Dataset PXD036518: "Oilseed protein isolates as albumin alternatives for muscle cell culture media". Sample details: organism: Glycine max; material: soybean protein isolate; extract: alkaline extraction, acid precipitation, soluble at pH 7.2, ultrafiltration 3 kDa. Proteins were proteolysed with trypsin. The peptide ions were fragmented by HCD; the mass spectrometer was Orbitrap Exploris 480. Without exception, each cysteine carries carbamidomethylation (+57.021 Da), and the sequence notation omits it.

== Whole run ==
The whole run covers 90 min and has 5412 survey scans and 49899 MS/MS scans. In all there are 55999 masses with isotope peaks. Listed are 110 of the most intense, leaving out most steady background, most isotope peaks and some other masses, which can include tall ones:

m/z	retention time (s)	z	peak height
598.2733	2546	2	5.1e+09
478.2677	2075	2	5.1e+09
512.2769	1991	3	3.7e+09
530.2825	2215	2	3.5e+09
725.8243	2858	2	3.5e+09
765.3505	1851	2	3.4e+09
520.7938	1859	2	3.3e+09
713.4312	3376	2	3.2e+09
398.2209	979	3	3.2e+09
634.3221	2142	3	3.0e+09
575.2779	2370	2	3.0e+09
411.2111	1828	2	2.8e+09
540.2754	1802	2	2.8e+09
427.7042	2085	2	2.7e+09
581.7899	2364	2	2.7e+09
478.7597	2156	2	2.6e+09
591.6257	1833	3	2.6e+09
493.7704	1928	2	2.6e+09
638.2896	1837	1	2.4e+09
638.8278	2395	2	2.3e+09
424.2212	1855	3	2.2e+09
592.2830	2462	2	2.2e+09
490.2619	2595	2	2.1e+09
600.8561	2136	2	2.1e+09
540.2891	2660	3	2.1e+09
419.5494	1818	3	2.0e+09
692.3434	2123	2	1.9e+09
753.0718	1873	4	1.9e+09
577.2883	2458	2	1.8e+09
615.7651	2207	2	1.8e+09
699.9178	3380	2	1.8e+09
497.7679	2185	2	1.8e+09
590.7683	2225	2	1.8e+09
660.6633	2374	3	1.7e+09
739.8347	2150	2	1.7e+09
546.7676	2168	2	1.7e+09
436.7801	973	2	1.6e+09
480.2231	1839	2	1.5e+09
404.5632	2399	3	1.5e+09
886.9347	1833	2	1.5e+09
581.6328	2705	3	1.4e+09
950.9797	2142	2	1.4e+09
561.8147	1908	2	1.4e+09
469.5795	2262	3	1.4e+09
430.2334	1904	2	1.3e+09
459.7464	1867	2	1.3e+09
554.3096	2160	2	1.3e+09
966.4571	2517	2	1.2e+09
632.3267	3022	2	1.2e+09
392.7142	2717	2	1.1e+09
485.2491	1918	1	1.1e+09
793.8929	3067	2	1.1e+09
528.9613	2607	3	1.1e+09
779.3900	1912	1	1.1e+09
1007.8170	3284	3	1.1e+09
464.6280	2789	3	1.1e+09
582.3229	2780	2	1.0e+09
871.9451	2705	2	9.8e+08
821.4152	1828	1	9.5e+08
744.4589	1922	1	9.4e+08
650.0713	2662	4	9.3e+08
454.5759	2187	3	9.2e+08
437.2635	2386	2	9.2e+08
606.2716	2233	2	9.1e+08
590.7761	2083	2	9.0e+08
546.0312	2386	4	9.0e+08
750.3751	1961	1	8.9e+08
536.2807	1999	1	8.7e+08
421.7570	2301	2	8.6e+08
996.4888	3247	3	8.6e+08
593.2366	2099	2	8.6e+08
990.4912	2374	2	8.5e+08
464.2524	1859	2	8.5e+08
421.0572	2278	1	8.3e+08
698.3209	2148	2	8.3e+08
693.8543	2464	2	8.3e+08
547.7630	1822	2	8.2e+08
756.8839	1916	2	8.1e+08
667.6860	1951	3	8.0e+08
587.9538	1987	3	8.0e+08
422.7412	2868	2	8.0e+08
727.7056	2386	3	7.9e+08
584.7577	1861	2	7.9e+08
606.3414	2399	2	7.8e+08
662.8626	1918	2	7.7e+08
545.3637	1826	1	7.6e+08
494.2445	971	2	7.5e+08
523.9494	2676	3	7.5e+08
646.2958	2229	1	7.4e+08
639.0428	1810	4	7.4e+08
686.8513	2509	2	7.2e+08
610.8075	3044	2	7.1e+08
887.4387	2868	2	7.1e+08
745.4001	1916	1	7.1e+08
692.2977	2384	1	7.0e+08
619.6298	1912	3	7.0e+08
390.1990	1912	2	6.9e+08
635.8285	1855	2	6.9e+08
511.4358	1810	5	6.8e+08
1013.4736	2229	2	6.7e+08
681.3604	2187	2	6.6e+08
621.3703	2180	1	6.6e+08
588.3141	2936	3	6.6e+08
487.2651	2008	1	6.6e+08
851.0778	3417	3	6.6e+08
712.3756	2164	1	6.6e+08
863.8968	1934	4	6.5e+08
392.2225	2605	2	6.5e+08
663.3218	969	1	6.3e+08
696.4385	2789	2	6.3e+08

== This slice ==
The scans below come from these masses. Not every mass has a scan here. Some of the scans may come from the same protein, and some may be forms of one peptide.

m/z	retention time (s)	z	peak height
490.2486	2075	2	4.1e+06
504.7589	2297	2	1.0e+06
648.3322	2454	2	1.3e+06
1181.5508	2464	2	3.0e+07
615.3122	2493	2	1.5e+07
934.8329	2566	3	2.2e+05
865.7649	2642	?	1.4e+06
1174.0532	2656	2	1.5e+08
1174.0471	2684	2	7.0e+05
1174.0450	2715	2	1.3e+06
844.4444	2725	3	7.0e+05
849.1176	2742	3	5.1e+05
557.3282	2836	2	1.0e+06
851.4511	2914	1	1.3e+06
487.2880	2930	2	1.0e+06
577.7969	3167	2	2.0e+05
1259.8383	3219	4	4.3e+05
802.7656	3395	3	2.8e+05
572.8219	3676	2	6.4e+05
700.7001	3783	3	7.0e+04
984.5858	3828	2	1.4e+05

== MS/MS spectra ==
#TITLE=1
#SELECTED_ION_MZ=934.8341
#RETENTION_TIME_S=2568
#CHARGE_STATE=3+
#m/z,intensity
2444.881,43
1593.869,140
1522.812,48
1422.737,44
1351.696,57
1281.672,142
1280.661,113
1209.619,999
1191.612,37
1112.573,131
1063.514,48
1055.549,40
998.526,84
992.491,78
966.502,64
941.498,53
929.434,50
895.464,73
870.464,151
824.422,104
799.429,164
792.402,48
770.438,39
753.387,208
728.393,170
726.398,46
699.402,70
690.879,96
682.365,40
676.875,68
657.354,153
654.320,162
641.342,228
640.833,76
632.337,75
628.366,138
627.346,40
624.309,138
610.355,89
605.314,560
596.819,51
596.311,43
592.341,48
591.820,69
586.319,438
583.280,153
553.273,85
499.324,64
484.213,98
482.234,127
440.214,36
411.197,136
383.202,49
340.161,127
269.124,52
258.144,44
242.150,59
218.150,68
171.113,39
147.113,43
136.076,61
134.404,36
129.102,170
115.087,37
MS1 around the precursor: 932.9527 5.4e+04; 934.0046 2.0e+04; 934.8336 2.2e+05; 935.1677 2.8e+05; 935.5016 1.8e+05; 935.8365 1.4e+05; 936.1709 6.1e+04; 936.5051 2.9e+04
Top candidate: EKLASVPSGGGGAVAVAAAPGGGGGGAAPAAE[Methyl]VK (unlikely, 35%)
Source protein: Uncharacterized protein (LOC100500331, C6T1E4), if the peptide is right
Fragment annotation:
| m/z | ion |
|---|---|
| 129.102 | y1-H2O |
| 147.113 | y1 |
| 171.113 | internal AV |
| 242.150 | internal AVA |
| 258.144 | b2 |
| 269.124 | internal PGGG |
| 596.311 | y15-H2O 2+ |
| 596.819 | b14-H2O 2+ |
| 605.314 | y15 2+ |
| 610.355 | b6-H2O |
| 628.366 | b6 |
| 632.337 | b15-H2O 2+ |
| 640.833 | y16 2+ |
| 641.342 | b15 2+ |
| 690.879 | b16 2+ |
| 699.402 | y7 |
| 726.398 | b17 2+ |
| 770.438 | y8 |
| 941.498 | y11 |
| 966.502 | b11-NH3 |
| 998.526 | y12 |
| 1055.549 | y13 |
| 1112.573 | y14 |
| 1191.612 | y15-H2O |
| 1209.619 | y15 |
| 1280.661 | y16 |
| 1281.672 | b15 |
| 1351.696 | y17 |
| 1422.737 | y18 |
| 1522.812 | b18 |
| 1593.869 | b19 |

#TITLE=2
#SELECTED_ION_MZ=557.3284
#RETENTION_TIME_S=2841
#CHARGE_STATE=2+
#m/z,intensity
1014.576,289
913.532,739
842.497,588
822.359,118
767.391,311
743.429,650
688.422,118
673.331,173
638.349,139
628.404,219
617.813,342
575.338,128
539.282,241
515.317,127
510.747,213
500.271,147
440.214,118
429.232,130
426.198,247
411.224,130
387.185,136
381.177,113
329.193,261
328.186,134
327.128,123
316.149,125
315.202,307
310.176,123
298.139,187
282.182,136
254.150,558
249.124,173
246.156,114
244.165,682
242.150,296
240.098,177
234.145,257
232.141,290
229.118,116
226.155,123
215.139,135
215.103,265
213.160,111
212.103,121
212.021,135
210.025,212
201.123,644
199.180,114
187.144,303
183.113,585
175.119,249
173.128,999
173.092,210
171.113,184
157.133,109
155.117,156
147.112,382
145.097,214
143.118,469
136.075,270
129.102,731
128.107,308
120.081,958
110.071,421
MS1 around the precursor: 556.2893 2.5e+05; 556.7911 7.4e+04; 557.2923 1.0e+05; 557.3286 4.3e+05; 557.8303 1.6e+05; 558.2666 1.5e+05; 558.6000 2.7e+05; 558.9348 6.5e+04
Top candidate: VTAVDLSLAPK (confident, 99%)
Source protein: DHAR class glutathione S-transferase (DHAR4, I1NJ59)
Fragment annotation:
| m/z | ion |
|---|---|
| 129.102 | y1-H2O |
| 147.112 | y1 |
| 173.128 | a2 |
| 183.113 | b2-H2O |
| 201.123 | b2 |
| 226.155 | y2-H2O |
| 244.165 | y2 |
| 254.150 | b3-H2O |
| 282.182 | internal LAP |
| 298.139 | internal DLS-H2O |
| 315.202 | y3 |
| 316.149 | internal DLS |
| 328.186 | internal VDL |
| 387.185 | internal TAVD |
| 429.232 | internal DLSL |
| 515.317 | y5 |
| 628.404 | y6 |
| 743.429 | y7 |
| 842.497 | y8 |
| 913.532 | y9 |
| 1014.576 | y10 |

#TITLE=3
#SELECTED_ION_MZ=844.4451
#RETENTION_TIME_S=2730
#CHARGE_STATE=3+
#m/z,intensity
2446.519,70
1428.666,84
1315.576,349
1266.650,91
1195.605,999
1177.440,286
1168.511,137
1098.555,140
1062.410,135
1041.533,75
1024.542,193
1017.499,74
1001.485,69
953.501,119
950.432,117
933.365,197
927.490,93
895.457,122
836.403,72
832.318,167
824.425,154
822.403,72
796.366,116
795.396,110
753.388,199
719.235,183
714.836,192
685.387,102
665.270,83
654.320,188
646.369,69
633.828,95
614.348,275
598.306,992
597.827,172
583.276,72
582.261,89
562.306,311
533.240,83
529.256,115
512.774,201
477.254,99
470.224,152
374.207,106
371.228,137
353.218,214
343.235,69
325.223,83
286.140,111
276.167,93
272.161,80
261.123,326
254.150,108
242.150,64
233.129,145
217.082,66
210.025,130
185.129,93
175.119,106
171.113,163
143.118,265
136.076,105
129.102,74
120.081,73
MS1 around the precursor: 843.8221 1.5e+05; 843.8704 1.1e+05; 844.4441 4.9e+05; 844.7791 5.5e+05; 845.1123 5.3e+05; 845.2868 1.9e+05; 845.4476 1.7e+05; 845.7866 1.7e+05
Top candidate: LASVPSGGGGAVAVAAAPGGGGGGAAPAAEVK (probable, 90%)
Source protein: Uncharacterized protein (LOC100500331, C6T1E4)
Fragment annotation:
| m/z | ion |
|---|---|
| 129.102 | y1-H2O |
| 185.129 | b2 |
| 242.150 | internal AVA |
| 254.150 | b3-H2O |
| 272.161 | b3 |
| 343.235 | a4 |
| 353.218 | b4-H2O |
| 371.228 | b4 |
| 598.306 | y15 2+ |
| 614.348 | y6 |
| 633.828 | y16 2+ |
| 685.387 | y7 |
| 927.490 | y11 |
| 953.501 | b12 |
| 1024.542 | b13 |
| 1041.533 | y13 |
| 1098.555 | y14 |
| 1195.605 | y15 |
| 1266.650 | y16 |

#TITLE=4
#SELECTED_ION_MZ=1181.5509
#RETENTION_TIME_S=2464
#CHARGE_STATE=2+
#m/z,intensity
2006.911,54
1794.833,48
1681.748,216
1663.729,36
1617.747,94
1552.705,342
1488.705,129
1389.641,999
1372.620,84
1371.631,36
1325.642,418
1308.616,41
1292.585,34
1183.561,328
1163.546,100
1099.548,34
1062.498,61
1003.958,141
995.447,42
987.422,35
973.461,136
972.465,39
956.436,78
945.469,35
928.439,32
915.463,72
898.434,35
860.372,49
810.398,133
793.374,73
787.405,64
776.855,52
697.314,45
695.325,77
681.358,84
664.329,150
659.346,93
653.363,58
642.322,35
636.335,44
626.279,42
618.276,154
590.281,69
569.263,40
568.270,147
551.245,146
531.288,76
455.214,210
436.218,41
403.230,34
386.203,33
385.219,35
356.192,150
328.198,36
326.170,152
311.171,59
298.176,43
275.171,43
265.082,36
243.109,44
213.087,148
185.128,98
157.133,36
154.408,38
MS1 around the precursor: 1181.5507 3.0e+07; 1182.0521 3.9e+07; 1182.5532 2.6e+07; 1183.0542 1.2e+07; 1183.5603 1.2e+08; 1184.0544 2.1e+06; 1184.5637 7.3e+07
Top candidate: unassigned

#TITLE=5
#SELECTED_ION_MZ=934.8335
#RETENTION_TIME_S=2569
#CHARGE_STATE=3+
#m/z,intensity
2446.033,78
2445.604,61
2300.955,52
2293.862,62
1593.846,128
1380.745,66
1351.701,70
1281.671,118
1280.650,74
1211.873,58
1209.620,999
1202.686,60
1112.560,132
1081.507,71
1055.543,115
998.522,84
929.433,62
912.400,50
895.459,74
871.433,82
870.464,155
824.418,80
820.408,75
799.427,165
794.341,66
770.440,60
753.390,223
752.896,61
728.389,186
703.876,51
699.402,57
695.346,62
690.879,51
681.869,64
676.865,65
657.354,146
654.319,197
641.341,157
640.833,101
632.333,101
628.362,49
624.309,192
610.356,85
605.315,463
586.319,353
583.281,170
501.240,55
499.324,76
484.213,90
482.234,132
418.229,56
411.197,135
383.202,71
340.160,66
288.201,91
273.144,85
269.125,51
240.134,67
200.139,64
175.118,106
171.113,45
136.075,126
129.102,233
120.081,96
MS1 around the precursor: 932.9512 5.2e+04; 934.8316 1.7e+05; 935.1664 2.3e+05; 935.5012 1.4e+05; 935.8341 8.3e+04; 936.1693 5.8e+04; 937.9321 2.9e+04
Top candidate: EKLASVPSGGGGAVAVAAAPGGGGGGAAPAAE[Methyl]VK (unlikely, 30%)
Source protein: Uncharacterized protein (LOC100500331, C6T1E4), if the peptide is right
Fragment annotation:
| m/z | ion |
|---|---|
| 129.102 | y1-H2O |
| 171.113 | internal AV |
| 240.134 | b2-H2O |
| 269.125 | internal PGGG |
| 605.315 | y15 2+ |
| 610.356 | b6-H2O |
| 628.362 | b6 |
| 632.333 | b15-H2O 2+ |
| 640.833 | y16 2+ |
| 641.341 | b15 2+ |
| 681.869 | b16-H2O 2+ |
| 690.879 | b16 2+ |
| 699.402 | y7 |
| 752.896 | b18-H2O 2+ |
| 753.390 | b18-NH3 2+ |
| 770.440 | y8 |
| 998.522 | y12 |
| 1055.543 | y13 |
| 1112.560 | y14 |
| 1209.620 | y15 |
| 1280.650 | y16 |
| 1281.671 | b15 |
| 1351.701 | y17 |
| 1380.745 | b16 |
| 1593.846 | b19 |

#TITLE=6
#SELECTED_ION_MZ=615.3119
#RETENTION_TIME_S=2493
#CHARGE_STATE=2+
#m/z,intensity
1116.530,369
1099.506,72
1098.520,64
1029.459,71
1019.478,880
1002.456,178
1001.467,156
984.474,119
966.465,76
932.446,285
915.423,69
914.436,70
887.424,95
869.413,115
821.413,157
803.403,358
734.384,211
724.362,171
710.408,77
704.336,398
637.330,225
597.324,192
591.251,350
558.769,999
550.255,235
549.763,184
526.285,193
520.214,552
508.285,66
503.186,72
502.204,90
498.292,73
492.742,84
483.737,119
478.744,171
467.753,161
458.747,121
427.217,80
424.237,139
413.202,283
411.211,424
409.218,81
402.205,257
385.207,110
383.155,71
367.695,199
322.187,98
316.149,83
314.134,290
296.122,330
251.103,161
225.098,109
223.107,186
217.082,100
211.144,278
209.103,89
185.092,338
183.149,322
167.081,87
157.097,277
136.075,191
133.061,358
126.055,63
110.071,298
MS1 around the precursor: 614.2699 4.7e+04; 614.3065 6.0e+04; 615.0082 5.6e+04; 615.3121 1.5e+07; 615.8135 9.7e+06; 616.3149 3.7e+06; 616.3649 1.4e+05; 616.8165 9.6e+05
Top candidate: IPSEVAKEIED (probable, 90%)
Source protein: Heat shock 70 kDa protein, mitochondrial (HID58_008420, A0ABQ8DPR7, Brassica napus)
Fragment annotation:
| m/z | ion |
|---|---|
| 157.097 | internal PS-CO |
| 167.081 | internal PS-H2O |
| 183.149 | a2 |
| 185.092 | internal PS |
| 211.144 | b2 |
| 217.082 | internal SE |
| 316.149 | internal SEV |
| 402.205 | y7 2+ |
| 427.217 | b4 |
| 526.285 | b5 |
| 549.763 | y10-H2O 2+ |
| 550.255 | y10-NH3 2+ |
| 558.769 | y10 2+ |
| 597.324 | b6 |
| 704.336 | y6 |
| 803.403 | y7 |
| 914.436 | y8-H2O |
| 915.423 | y8-NH3 |
| 932.446 | y8 |
| 1001.467 | y9-H2O |
| 1002.456 | y9-NH3 |
| 1019.478 | y9 |
| 1098.520 | y10-H2O |
| 1099.506 | y10-NH3 |
| 1116.530 | y10 |

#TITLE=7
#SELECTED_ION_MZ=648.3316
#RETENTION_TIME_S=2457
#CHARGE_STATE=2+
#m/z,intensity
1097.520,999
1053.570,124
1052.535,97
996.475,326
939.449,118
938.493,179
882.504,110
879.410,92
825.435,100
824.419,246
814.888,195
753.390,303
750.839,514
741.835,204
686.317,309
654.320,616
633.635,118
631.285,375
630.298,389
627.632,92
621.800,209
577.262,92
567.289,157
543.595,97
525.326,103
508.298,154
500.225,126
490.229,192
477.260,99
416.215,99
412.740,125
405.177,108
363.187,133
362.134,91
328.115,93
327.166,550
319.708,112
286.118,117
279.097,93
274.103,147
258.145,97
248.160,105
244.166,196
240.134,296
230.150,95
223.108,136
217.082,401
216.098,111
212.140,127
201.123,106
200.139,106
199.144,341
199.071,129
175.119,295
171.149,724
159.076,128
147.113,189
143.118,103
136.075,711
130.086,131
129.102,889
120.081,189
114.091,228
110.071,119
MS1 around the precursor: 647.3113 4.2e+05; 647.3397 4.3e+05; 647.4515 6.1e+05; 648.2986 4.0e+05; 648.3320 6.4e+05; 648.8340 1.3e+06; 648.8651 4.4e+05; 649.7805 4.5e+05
Top candidate: VVTGDAVSSFSAR (confident, 99%)
Source protein: Alpha-galactosidase (LOC100784072, I1KB92)
Fragment annotation:
| m/z | ion |
|---|---|
| 120.081 | F immonium |
| 171.149 | a2 |
| 175.119 | y1 |
| 199.144 | b2 |
| 240.134 | internal VTG-H2O |
| 258.145 | internal VTG |
| 274.103 | internal TGD |
| 490.229 | y10-NH3 2+ |
| 567.289 | y5 |
| 654.320 | y6 |
| 753.390 | y7 |
| 824.419 | y8 |
| 939.449 | y9 |
| 996.475 | y10 |
| 1097.520 | y11 |

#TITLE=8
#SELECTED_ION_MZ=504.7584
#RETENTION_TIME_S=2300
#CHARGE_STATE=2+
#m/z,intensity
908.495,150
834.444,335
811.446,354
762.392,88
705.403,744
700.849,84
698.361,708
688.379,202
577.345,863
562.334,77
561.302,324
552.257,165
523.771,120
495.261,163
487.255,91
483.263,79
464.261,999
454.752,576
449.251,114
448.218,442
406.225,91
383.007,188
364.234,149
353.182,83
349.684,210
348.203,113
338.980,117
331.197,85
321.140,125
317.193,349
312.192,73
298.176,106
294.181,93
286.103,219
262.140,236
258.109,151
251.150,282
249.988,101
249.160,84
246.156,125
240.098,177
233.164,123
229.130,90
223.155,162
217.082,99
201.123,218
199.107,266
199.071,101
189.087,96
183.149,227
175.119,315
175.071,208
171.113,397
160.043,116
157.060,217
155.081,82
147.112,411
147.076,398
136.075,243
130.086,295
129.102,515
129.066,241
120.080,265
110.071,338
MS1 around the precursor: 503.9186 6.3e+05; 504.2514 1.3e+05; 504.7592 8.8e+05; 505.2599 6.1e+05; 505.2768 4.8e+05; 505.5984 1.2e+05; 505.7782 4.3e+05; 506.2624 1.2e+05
Top candidate: SSEQLFAAR (confident, 99%)
Source protein: Annexin (ANNEXIN, G3E7M9)
Fragment annotation:
| m/z | ion |
|---|---|
| 120.080 | F immonium |
| 147.076 | a2 |
| 157.060 | b2-H2O |
| 175.071 | b2 |
| 175.119 | y1 |
| 229.130 | y2-NH3 |
| 246.156 | y2 |
| 286.103 | b3-H2O |
| 317.193 | y3 |
| 464.261 | y4 |
| 577.345 | y5 |
| 688.379 | y6-NH3 |
| 705.403 | y6 |
| 834.444 | y7 |

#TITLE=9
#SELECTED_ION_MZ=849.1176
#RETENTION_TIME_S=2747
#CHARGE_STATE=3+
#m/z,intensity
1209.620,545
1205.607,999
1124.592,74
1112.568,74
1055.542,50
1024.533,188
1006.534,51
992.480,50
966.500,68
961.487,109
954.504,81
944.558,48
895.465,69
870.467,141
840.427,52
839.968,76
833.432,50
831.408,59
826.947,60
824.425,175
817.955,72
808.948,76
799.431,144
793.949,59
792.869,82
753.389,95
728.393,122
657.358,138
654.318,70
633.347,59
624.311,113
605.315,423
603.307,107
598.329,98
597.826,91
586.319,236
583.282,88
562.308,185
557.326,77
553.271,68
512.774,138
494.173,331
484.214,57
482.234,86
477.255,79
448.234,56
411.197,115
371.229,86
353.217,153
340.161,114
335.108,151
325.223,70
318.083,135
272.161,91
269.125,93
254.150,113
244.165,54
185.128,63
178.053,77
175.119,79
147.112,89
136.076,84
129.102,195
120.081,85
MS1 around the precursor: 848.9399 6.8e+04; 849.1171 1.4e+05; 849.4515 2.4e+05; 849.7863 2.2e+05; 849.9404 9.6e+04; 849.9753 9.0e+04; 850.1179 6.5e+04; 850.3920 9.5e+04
Top candidate: none found

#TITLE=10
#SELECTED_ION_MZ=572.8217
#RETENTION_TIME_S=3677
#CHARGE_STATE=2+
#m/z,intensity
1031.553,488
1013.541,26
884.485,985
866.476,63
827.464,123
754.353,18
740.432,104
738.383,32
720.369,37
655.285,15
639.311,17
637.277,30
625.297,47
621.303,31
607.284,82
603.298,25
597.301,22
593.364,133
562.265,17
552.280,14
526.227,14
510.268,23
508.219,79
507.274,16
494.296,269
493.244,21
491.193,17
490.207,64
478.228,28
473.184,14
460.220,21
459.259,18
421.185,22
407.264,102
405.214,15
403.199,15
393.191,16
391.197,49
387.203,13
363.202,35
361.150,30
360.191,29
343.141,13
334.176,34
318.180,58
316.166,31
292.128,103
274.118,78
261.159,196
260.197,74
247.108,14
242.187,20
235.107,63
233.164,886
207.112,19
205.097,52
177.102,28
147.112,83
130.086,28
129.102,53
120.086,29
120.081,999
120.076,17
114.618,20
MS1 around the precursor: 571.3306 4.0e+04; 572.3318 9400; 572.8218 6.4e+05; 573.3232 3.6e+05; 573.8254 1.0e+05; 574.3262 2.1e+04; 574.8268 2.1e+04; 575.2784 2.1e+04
Top candidate: IFGSFVSFLK (confident, 99%)
Source protein: DHAR class glutathione S-transferase (DHAR4, I1NJ59)
Fragment annotation:
| m/z | ion |
|---|---|
| 120.081 | F immonium |
| 129.102 | y1-H2O |
| 130.086 | y1-NH3 |
| 147.112 | y1 |
| 177.102 | internal FG-CO |
| 205.097 | internal FG |
| 207.112 | internal SF-CO |
| 233.164 | a2 |
| 235.107 | internal SF |
| 242.187 | y2-H2O |
| 260.197 | y2 |
| 261.159 | b2 |
| 274.118 | internal FGS-H2O |
| 292.128 | internal FGS |
| 316.166 | internal SFV-H2O |
| 318.180 | b3 |
| 334.176 | internal SFV |
| 387.203 | b4-H2O |
| 391.197 | internal GSFV |
| 405.214 | b4 |
| 407.264 | y3 |
| 494.296 | y4 |
| 507.274 | y9-H2O 2+ |
| 552.280 | b5 |
| 593.364 | y5 |
| 720.369 | b7-H2O |
| 738.383 | b7 |
| 740.432 | y6 |
| 827.464 | y7 |
| 866.476 | y8-H2O |
| 884.485 | y8 |
| 1013.541 | y9-H2O |
| 1031.553 | y9 |

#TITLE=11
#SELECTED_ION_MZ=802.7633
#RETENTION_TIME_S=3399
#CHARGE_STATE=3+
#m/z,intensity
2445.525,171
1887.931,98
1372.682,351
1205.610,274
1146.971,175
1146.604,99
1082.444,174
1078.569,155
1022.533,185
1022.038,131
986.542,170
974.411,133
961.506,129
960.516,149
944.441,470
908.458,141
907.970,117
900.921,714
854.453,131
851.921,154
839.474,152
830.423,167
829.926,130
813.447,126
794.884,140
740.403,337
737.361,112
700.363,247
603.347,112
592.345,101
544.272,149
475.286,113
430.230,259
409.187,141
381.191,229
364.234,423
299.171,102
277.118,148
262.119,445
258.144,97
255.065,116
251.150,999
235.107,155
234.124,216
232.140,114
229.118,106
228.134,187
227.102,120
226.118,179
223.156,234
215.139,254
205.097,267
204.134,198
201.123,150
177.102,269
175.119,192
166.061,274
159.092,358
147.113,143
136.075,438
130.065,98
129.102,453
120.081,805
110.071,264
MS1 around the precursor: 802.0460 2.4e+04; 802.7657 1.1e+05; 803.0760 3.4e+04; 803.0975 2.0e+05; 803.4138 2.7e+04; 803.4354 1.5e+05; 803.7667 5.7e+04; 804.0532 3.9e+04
Top candidate: LHLIDLSNKPEWFLGVNPEGK (confident, 99%)
Source protein: DHAR class glutathione S-transferase (DHAR4, I1NJ59)
Fragment annotation:
| m/z | ion |
|---|---|
| 110.071 | H immonium |
| 120.081 | F immonium |
| 129.102 | y1-H2O |
| 147.113 | y1 |
| 159.092 | W immonium |
| 204.134 | y2 |
| 223.156 | a2 |
| 251.150 | b2 |
| 364.234 | b3 |
| 430.230 | y4 |
| 544.272 | y5 |
| 592.345 | b5 |
| 700.363 | y7 |
| 813.447 | y8 |
| 907.970 | y16 2+ |
| 960.516 | y9 |
| 1022.038 | y18 2+ |
| 1022.533 | y18 2+ isotope |
| 1078.569 | y19 2+ |
| 1146.604 | y10 |
| 1372.682 | y12 |

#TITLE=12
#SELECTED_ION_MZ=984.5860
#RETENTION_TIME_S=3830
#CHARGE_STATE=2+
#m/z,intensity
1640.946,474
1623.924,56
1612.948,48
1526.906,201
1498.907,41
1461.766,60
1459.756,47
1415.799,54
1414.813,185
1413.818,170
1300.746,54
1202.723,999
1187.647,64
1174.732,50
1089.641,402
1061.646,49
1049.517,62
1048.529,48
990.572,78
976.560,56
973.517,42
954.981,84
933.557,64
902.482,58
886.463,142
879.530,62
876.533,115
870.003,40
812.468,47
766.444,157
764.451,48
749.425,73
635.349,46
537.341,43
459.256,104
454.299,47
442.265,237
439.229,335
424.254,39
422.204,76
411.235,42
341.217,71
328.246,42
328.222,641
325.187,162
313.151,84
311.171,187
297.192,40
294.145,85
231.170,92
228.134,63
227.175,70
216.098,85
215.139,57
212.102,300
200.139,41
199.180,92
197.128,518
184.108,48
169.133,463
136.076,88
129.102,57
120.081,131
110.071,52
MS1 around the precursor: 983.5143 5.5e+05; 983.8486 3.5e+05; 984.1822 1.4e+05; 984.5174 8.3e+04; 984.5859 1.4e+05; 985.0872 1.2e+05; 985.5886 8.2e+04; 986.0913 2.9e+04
Top candidate: LLAGVTIAHGGVLPNINPVL (confident, 99%)
Source protein: Histone H2A (LOC100305705, C6SWA6)
Fragment annotation:
| m/z | ion |
|---|---|
| 110.071 | H immonium |
| 169.133 | internal PV-CO |
| 184.108 | internal PN-CO |
| 197.128 | internal PV |
| 199.180 | a2 |
| 200.139 | internal NI-CO |
| 212.102 | internal PN |
| 215.139 | internal TI |
| 227.175 | b2 |
| 228.134 | internal NI |
| 231.170 | y2 |
| 311.171 | internal NPV |
| 325.187 | internal LPN |
| 328.222 | y3 |
| 341.217 | internal LAGV |
| 424.254 | y4-H2O |
| 439.229 | internal PNIN |
| 442.265 | y4 |
| 454.299 | b5 |
| 537.341 | b6-H2O |
| 635.349 | internal PNINPV |
| 749.425 | y7-NH3 |
| 766.444 | y7 |
| 812.468 | b17-NH3 2+ |
| 876.533 | b9 |
| 879.530 | y8 |
| 933.557 | b10 |
| 990.572 | b11 |
| 1061.646 | a12 |
| 1089.641 | b12 |
| 1174.732 | a13 |
| 1202.723 | b13 |
| 1300.746 | y13 |
| 1413.818 | b15 |
| 1414.813 | b15 isotope |
| 1498.907 | a16 |
| 1526.906 | b16 |
| 1612.948 | a17 |
| 1623.924 | b17-NH3 |
| 1640.946 | b17 |

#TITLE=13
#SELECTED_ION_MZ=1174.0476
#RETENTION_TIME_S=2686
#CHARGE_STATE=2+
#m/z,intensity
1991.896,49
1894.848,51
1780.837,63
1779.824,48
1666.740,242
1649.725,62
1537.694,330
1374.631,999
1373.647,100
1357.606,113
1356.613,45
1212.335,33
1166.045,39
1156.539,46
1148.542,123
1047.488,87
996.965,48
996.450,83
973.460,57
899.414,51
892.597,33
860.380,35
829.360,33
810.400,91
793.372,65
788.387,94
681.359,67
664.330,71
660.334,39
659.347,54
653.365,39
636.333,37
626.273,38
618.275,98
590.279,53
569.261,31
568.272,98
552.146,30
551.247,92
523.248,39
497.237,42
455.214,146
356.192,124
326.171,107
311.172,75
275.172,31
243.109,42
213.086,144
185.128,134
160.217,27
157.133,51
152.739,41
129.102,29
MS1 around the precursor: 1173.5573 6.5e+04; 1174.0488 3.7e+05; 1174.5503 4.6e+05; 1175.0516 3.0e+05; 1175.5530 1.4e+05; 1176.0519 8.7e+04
Top candidate: LQNPDNKAFAQM[Oxidation]FQMN[Deamidated]YAAK (unlikely, 25%); else LQNPDNKAFAQM[Oxidation]FQ[Deamidated]MNYAAK (unlikely, 15%)
Source protein: hypothetical protein (DARMORV10_C06P25840.1, A0A816QB30, Brassica napus), if the peptide is right
Fragment annotation (top candidate):
| m/z | ion |
|---|---|
| 129.102 | y1-H2O |
| 213.086 | internal PD |
| 243.109 | internal QN |
| 356.192 | b3 |
| 551.247 | b5-NH3 |
| 568.272 | b5 |
| 793.372 | b7-NH3 |
| 810.400 | b7 |
| 973.460 | y8 |
| 996.450 | y17 2+ |
| 1356.613 | b12-H2O |
| 1357.606 | b12-NH3 |
| 1374.631 | b12 |
| 1537.694 | y13 |
| 1779.824 | y15 |
| 1780.837 | b15 |
| 1894.848 | y16 |
| 1991.896 | y17 |

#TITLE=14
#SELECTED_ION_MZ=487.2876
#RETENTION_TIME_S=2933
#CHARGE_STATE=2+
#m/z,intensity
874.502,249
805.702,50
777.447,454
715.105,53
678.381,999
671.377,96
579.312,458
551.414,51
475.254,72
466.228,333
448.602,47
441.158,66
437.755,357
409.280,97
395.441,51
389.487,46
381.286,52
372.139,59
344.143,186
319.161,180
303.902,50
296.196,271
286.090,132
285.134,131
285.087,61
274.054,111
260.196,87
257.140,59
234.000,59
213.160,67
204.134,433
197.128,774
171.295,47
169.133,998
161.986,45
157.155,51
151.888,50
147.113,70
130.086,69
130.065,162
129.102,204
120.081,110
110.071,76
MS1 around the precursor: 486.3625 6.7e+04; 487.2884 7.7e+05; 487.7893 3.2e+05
Top candidate: VPVVLFDGK (confident, 99%)
Source protein: DHAR class glutathione S-transferase (DHAR4, I1NJ59)
Fragment annotation:
| m/z | ion |
|---|---|
| 120.081 | F immonium |
| 129.102 | y1-H2O |
| 130.086 | y1-NH3 |
| 147.113 | y1 |
| 169.133 | a2 |
| 197.128 | b2 |
| 204.134 | y2 |
| 213.160 | internal VL |
| 296.196 | b3 |
| 319.161 | y3 |
| 409.280 | internal PVVL |
| 437.755 | y8 2+ |
| 466.228 | y4 |
| 475.254 | internal VLFD |
| 579.312 | y5 |
| 671.377 | internal PVVLFD |
| 678.381 | y6 |
| 777.447 | y7 |
| 874.502 | y8 |

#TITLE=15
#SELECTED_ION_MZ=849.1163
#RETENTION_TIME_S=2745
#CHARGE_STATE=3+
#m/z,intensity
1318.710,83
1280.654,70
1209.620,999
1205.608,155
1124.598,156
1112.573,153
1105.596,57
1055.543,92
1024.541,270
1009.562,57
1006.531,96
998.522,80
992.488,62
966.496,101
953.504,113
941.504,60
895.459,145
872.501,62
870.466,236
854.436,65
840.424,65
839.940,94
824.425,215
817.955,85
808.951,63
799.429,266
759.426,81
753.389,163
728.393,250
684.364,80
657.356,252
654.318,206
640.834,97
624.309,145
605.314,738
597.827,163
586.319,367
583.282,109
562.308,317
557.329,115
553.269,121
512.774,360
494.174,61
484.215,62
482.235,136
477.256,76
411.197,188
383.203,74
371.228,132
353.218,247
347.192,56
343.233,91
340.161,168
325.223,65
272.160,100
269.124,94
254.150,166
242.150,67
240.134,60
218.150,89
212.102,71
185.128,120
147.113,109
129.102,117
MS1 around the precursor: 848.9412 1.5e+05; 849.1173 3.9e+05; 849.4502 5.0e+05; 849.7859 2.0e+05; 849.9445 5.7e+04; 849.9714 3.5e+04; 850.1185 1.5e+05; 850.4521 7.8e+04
Top candidate: unknown

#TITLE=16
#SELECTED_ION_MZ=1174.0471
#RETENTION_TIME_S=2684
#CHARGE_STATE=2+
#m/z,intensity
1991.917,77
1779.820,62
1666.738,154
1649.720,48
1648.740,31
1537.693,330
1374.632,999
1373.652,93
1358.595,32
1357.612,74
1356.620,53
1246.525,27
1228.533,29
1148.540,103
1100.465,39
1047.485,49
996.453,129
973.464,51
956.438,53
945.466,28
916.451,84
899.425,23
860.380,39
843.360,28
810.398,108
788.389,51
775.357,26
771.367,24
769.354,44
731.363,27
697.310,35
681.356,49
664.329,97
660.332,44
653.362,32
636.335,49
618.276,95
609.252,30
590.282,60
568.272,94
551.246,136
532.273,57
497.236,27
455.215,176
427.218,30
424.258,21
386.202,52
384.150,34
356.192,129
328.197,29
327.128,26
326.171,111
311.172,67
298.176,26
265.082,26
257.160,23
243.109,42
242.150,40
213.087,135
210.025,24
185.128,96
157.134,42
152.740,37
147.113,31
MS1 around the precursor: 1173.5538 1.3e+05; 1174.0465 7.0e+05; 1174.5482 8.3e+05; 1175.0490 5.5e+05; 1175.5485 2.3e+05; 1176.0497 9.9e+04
Top candidate: no confident match

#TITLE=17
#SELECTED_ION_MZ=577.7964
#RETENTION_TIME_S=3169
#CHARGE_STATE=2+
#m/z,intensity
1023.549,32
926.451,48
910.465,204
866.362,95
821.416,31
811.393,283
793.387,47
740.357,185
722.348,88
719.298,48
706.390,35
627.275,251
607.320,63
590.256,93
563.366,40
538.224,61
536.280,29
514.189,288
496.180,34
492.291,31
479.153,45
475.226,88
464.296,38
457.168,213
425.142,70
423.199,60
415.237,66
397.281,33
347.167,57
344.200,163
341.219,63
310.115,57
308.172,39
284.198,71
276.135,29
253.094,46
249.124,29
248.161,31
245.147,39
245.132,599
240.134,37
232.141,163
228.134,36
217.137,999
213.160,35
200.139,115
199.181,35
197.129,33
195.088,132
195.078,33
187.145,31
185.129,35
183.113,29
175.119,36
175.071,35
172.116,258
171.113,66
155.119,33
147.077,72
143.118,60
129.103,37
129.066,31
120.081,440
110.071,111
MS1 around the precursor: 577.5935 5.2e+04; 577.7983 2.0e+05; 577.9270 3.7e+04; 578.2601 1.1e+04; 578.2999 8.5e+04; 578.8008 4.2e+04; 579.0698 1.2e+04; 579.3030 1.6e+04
Top candidate: MLVALLGHDDA (confident, 99%)
Source protein: Annexin (ANNEXIN, G3E7M9)
Fragment annotation:
| m/z | ion |
|---|---|
| 110.071 | H immonium |
| 143.118 | internal VA-CO |
| 171.113 | internal VA |
| 185.129 | internal AL |
| 195.088 | internal GH |
| 213.160 | internal LV |
| 217.137 | a2 |
| 245.132 | b2 |
| 253.094 | internal HD |
| 284.198 | internal LVA |
| 308.172 | internal LGH |
| 310.115 | internal GHD |
| 344.200 | b3 |
| 397.281 | internal LVAL |
| 415.237 | b4 |
| 423.199 | internal LGHD |
| 425.142 | internal GHDD |
| 457.168 | y4 |
| 496.180 | y5-H2O |
| 514.189 | y5 |
| 627.275 | y6 |
| 722.348 | y7-H2O |
| 740.357 | y7 |
| 793.387 | y8-H2O |
| 811.393 | y8 |
| 910.465 | y9 |
| 1023.549 | y10 |

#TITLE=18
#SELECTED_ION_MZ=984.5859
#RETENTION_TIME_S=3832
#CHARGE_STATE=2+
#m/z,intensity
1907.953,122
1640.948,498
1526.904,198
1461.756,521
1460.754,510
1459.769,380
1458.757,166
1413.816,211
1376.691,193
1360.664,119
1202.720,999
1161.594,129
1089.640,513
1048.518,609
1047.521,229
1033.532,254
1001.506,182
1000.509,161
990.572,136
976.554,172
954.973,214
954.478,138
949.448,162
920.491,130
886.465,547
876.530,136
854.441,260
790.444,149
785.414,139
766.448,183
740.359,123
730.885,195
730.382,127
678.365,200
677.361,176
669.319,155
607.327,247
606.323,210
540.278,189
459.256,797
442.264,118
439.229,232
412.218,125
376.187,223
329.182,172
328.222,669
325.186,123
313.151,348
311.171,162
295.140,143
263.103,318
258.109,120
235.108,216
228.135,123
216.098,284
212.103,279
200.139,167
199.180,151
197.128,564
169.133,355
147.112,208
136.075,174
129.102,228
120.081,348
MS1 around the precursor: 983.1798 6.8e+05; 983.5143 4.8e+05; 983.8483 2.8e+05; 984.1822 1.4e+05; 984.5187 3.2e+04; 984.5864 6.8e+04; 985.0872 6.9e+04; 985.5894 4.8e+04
The same precursor as scan 12 and at about the same time. Recurring here: scan 12's b12, b13, b15, b16, b17, y3, y4 and y7.
Top candidate: LLAGVTIAHGGVLPNINPVL (probable, 90%)
Source protein: Histone H2A (LOC100305705, C6SWA6)
Fragment annotation:
| m/z | ion |
|---|---|
| 199.180 | a2 |
| 228.135 | internal AGV |
| 311.171 | internal NPV |
| 325.186 | internal LPN |
| 328.222 | y3 |
| 329.182 | internal AGVT |
| 439.229 | internal PNIN |
| 442.264 | y4 |
| 766.448 | y7 |
| 876.530 | b9 |
| 990.572 | b11 |
| 1089.640 | b12 |
| 1202.720 | b13 |
| 1413.816 | b15 |
| 1526.904 | b16 |
| 1640.948 | b17 |

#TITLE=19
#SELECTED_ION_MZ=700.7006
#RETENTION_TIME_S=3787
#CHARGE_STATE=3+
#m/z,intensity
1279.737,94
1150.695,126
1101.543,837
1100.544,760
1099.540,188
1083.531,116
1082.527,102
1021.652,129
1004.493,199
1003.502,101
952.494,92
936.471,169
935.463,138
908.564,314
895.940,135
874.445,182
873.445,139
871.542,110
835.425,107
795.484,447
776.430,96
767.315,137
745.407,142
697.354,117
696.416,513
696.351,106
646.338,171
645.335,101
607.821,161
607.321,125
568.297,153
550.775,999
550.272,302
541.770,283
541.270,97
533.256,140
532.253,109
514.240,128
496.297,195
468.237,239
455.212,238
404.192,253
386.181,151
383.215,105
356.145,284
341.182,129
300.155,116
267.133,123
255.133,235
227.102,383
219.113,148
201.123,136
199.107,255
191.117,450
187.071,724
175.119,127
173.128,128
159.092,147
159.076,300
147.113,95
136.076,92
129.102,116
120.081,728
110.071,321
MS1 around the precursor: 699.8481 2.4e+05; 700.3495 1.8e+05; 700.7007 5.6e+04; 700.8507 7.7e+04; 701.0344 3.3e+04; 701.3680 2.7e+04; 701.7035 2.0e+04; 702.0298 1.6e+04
Top candidate: AFSGWGTNEELIVSILAHR (confident, 99%)
Source protein: Annexin (ANNEXIN, G3E7M9)
Fragment annotation:
| m/z | ion |
|---|---|
| 110.071 | H immonium |
| 120.081 | F immonium |
| 159.092 | W immonium |
| 175.119 | y1 |
| 191.117 | a2 |
| 219.113 | b2 |
| 383.215 | y3 |
| 496.297 | y4 |
| 696.416 | y6 |
| 776.430 | y14 2+ |
| 795.484 | y7 |
| 908.564 | y8 |
| 1021.652 | y9 |
| 1150.695 | y10 |
| 1279.737 | y11 |

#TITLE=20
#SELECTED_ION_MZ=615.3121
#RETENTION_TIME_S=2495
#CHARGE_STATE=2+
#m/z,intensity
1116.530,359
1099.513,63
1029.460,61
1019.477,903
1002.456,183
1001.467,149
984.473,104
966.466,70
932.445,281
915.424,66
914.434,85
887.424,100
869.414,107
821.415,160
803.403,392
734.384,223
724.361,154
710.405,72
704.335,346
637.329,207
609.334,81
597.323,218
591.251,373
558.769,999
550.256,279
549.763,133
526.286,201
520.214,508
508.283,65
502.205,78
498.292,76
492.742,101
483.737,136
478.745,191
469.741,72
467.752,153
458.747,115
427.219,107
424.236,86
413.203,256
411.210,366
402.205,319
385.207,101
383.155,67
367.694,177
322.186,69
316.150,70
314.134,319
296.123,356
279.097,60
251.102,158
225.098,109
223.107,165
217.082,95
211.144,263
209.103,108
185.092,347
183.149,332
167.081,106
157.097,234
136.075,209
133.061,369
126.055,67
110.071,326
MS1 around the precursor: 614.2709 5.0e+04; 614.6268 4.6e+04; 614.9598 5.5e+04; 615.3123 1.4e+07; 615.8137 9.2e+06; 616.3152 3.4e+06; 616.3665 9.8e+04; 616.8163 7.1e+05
Same precursor as scan 6 and at about the same time. Recurring here: that scan's b6, y6, y7, y7 2+, y8, y9, y10 and y10 2+.
Top candidate: IPSEVAKEIED (probable, 90%)
Source protein: Heat shock 70 kDa protein, mitochondrial (HID58_008420, A0ABQ8DPR7, Brassica napus)
Fragment annotation:
| m/z | ion |
|---|---|
| 157.097 | internal PS-CO |
| 167.081 | internal PS-H2O |
| 183.149 | a2 |
| 185.092 | internal PS |
| 211.144 | b2 |
| 217.082 | internal SE |
| 402.205 | y7 2+ |
| 427.219 | b4 |
| 526.286 | b5 |
| 549.763 | y10-H2O 2+ |
| 550.256 | y10-NH3 2+ |
| 558.769 | y10 2+ |
| 597.323 | b6 |
| 704.335 | y6 |
| 803.403 | y7 |
| 914.434 | y8-H2O |
| 915.424 | y8-NH3 |
| 932.445 | y8 |
| 1001.467 | y9-H2O |
| 1002.456 | y9-NH3 |
| 1019.477 | y9 |
| 1099.513 | y10-NH3 |
| 1116.530 | y10 |

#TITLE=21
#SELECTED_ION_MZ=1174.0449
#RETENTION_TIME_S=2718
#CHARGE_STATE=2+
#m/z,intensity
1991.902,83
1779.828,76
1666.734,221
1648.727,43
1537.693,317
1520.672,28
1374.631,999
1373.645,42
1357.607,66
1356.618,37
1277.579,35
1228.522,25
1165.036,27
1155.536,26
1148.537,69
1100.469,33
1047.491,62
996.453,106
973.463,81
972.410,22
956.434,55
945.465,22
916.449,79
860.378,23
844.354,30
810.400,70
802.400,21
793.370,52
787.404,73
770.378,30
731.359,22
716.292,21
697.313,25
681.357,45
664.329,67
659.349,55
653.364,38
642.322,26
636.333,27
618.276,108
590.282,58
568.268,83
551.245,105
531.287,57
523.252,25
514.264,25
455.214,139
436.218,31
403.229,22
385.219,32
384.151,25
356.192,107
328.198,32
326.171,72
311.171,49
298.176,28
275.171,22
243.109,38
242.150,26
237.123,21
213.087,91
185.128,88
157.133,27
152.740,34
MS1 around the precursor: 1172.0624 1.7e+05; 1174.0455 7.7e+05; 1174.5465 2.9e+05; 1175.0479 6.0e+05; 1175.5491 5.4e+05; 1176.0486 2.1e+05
Top candidate: none found

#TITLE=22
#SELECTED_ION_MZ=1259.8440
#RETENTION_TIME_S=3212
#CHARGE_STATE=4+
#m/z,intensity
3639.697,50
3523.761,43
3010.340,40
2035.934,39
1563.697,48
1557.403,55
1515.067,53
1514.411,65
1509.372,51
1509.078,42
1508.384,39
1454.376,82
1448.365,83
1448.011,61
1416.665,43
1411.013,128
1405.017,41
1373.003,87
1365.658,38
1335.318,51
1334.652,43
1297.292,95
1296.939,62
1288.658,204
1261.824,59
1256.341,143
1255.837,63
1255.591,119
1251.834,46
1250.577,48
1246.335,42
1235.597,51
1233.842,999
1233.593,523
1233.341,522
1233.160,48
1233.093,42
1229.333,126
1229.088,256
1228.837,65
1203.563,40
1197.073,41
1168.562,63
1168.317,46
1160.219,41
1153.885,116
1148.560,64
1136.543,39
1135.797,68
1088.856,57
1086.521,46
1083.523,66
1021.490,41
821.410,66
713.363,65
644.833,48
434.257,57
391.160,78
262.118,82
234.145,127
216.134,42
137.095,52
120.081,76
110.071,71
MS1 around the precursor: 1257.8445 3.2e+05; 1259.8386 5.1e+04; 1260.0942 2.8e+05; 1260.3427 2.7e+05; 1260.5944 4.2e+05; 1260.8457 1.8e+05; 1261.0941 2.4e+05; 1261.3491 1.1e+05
Top candidate: unassigned

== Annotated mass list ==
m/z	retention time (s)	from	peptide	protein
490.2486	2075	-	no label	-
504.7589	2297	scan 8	SSEQLFAAR	ANNEXIN
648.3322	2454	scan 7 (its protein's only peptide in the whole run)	VVTGDAVSSFSAR	Alpha-galactosidase (I1KB92) (rests on one peptide)
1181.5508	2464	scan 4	no label	-
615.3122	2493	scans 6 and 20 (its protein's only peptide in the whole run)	IPSEVAKEIED	Heat shock 70 kDa protein, mitochondrial (A0ABQ8DPR7) (rests on one peptide)
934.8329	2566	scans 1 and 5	EKLASVPSGGGGAVAVAAAPGGGGGGAAPAAE[Methyl]VK (only a guess)	Uncharacterized protein (C6T1E4), if the peptide is right
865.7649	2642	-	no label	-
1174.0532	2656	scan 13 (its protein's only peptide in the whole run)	LQNPDNKAFAQM[Oxidation]FQMN[Deamidated]YAAK (only a guess)	hypothetical protein (A0A816QB30), if the peptide is right (rests on one peptide)
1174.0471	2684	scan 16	no label	-
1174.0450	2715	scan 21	no label	-
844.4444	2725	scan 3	LASVPSGGGGAVAVAAAPGGGGGGAAPAAEVK	Uncharacterized protein (C6T1E4)
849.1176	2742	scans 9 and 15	no label	-
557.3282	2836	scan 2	VTAVDLSLAPK	DHAR4
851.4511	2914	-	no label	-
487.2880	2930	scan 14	VPVVLFDGK	DHAR4
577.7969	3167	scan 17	MLVALLGHDDA	ANNEXIN
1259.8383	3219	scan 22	no label	-
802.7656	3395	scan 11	LHLIDLSNKPEWFLGVNPEGK	DHAR4
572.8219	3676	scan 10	IFGSFVSFLK	DHAR4
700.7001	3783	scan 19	AFSGWGTNEELIVSILAHR	ANNEXIN
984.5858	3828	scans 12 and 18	LLAGVTIAHGGVLPNINPVL	Histone H2A (C6SWA6)

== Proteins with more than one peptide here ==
- Scans 2, 10, 11 and 14: 4 peptides of DHAR class glutathione S-transferase (DHAR4, I1NJ59). These scans cover residues 39-68, 102-111 and 146-156 of its 213 residues.
- Scans 8, 17 and 19: 3 peptides of Annexin (ANNEXIN, G3E7M9). These scans cover residues 23-41, 114-122 and 306-316 of its 316 residues.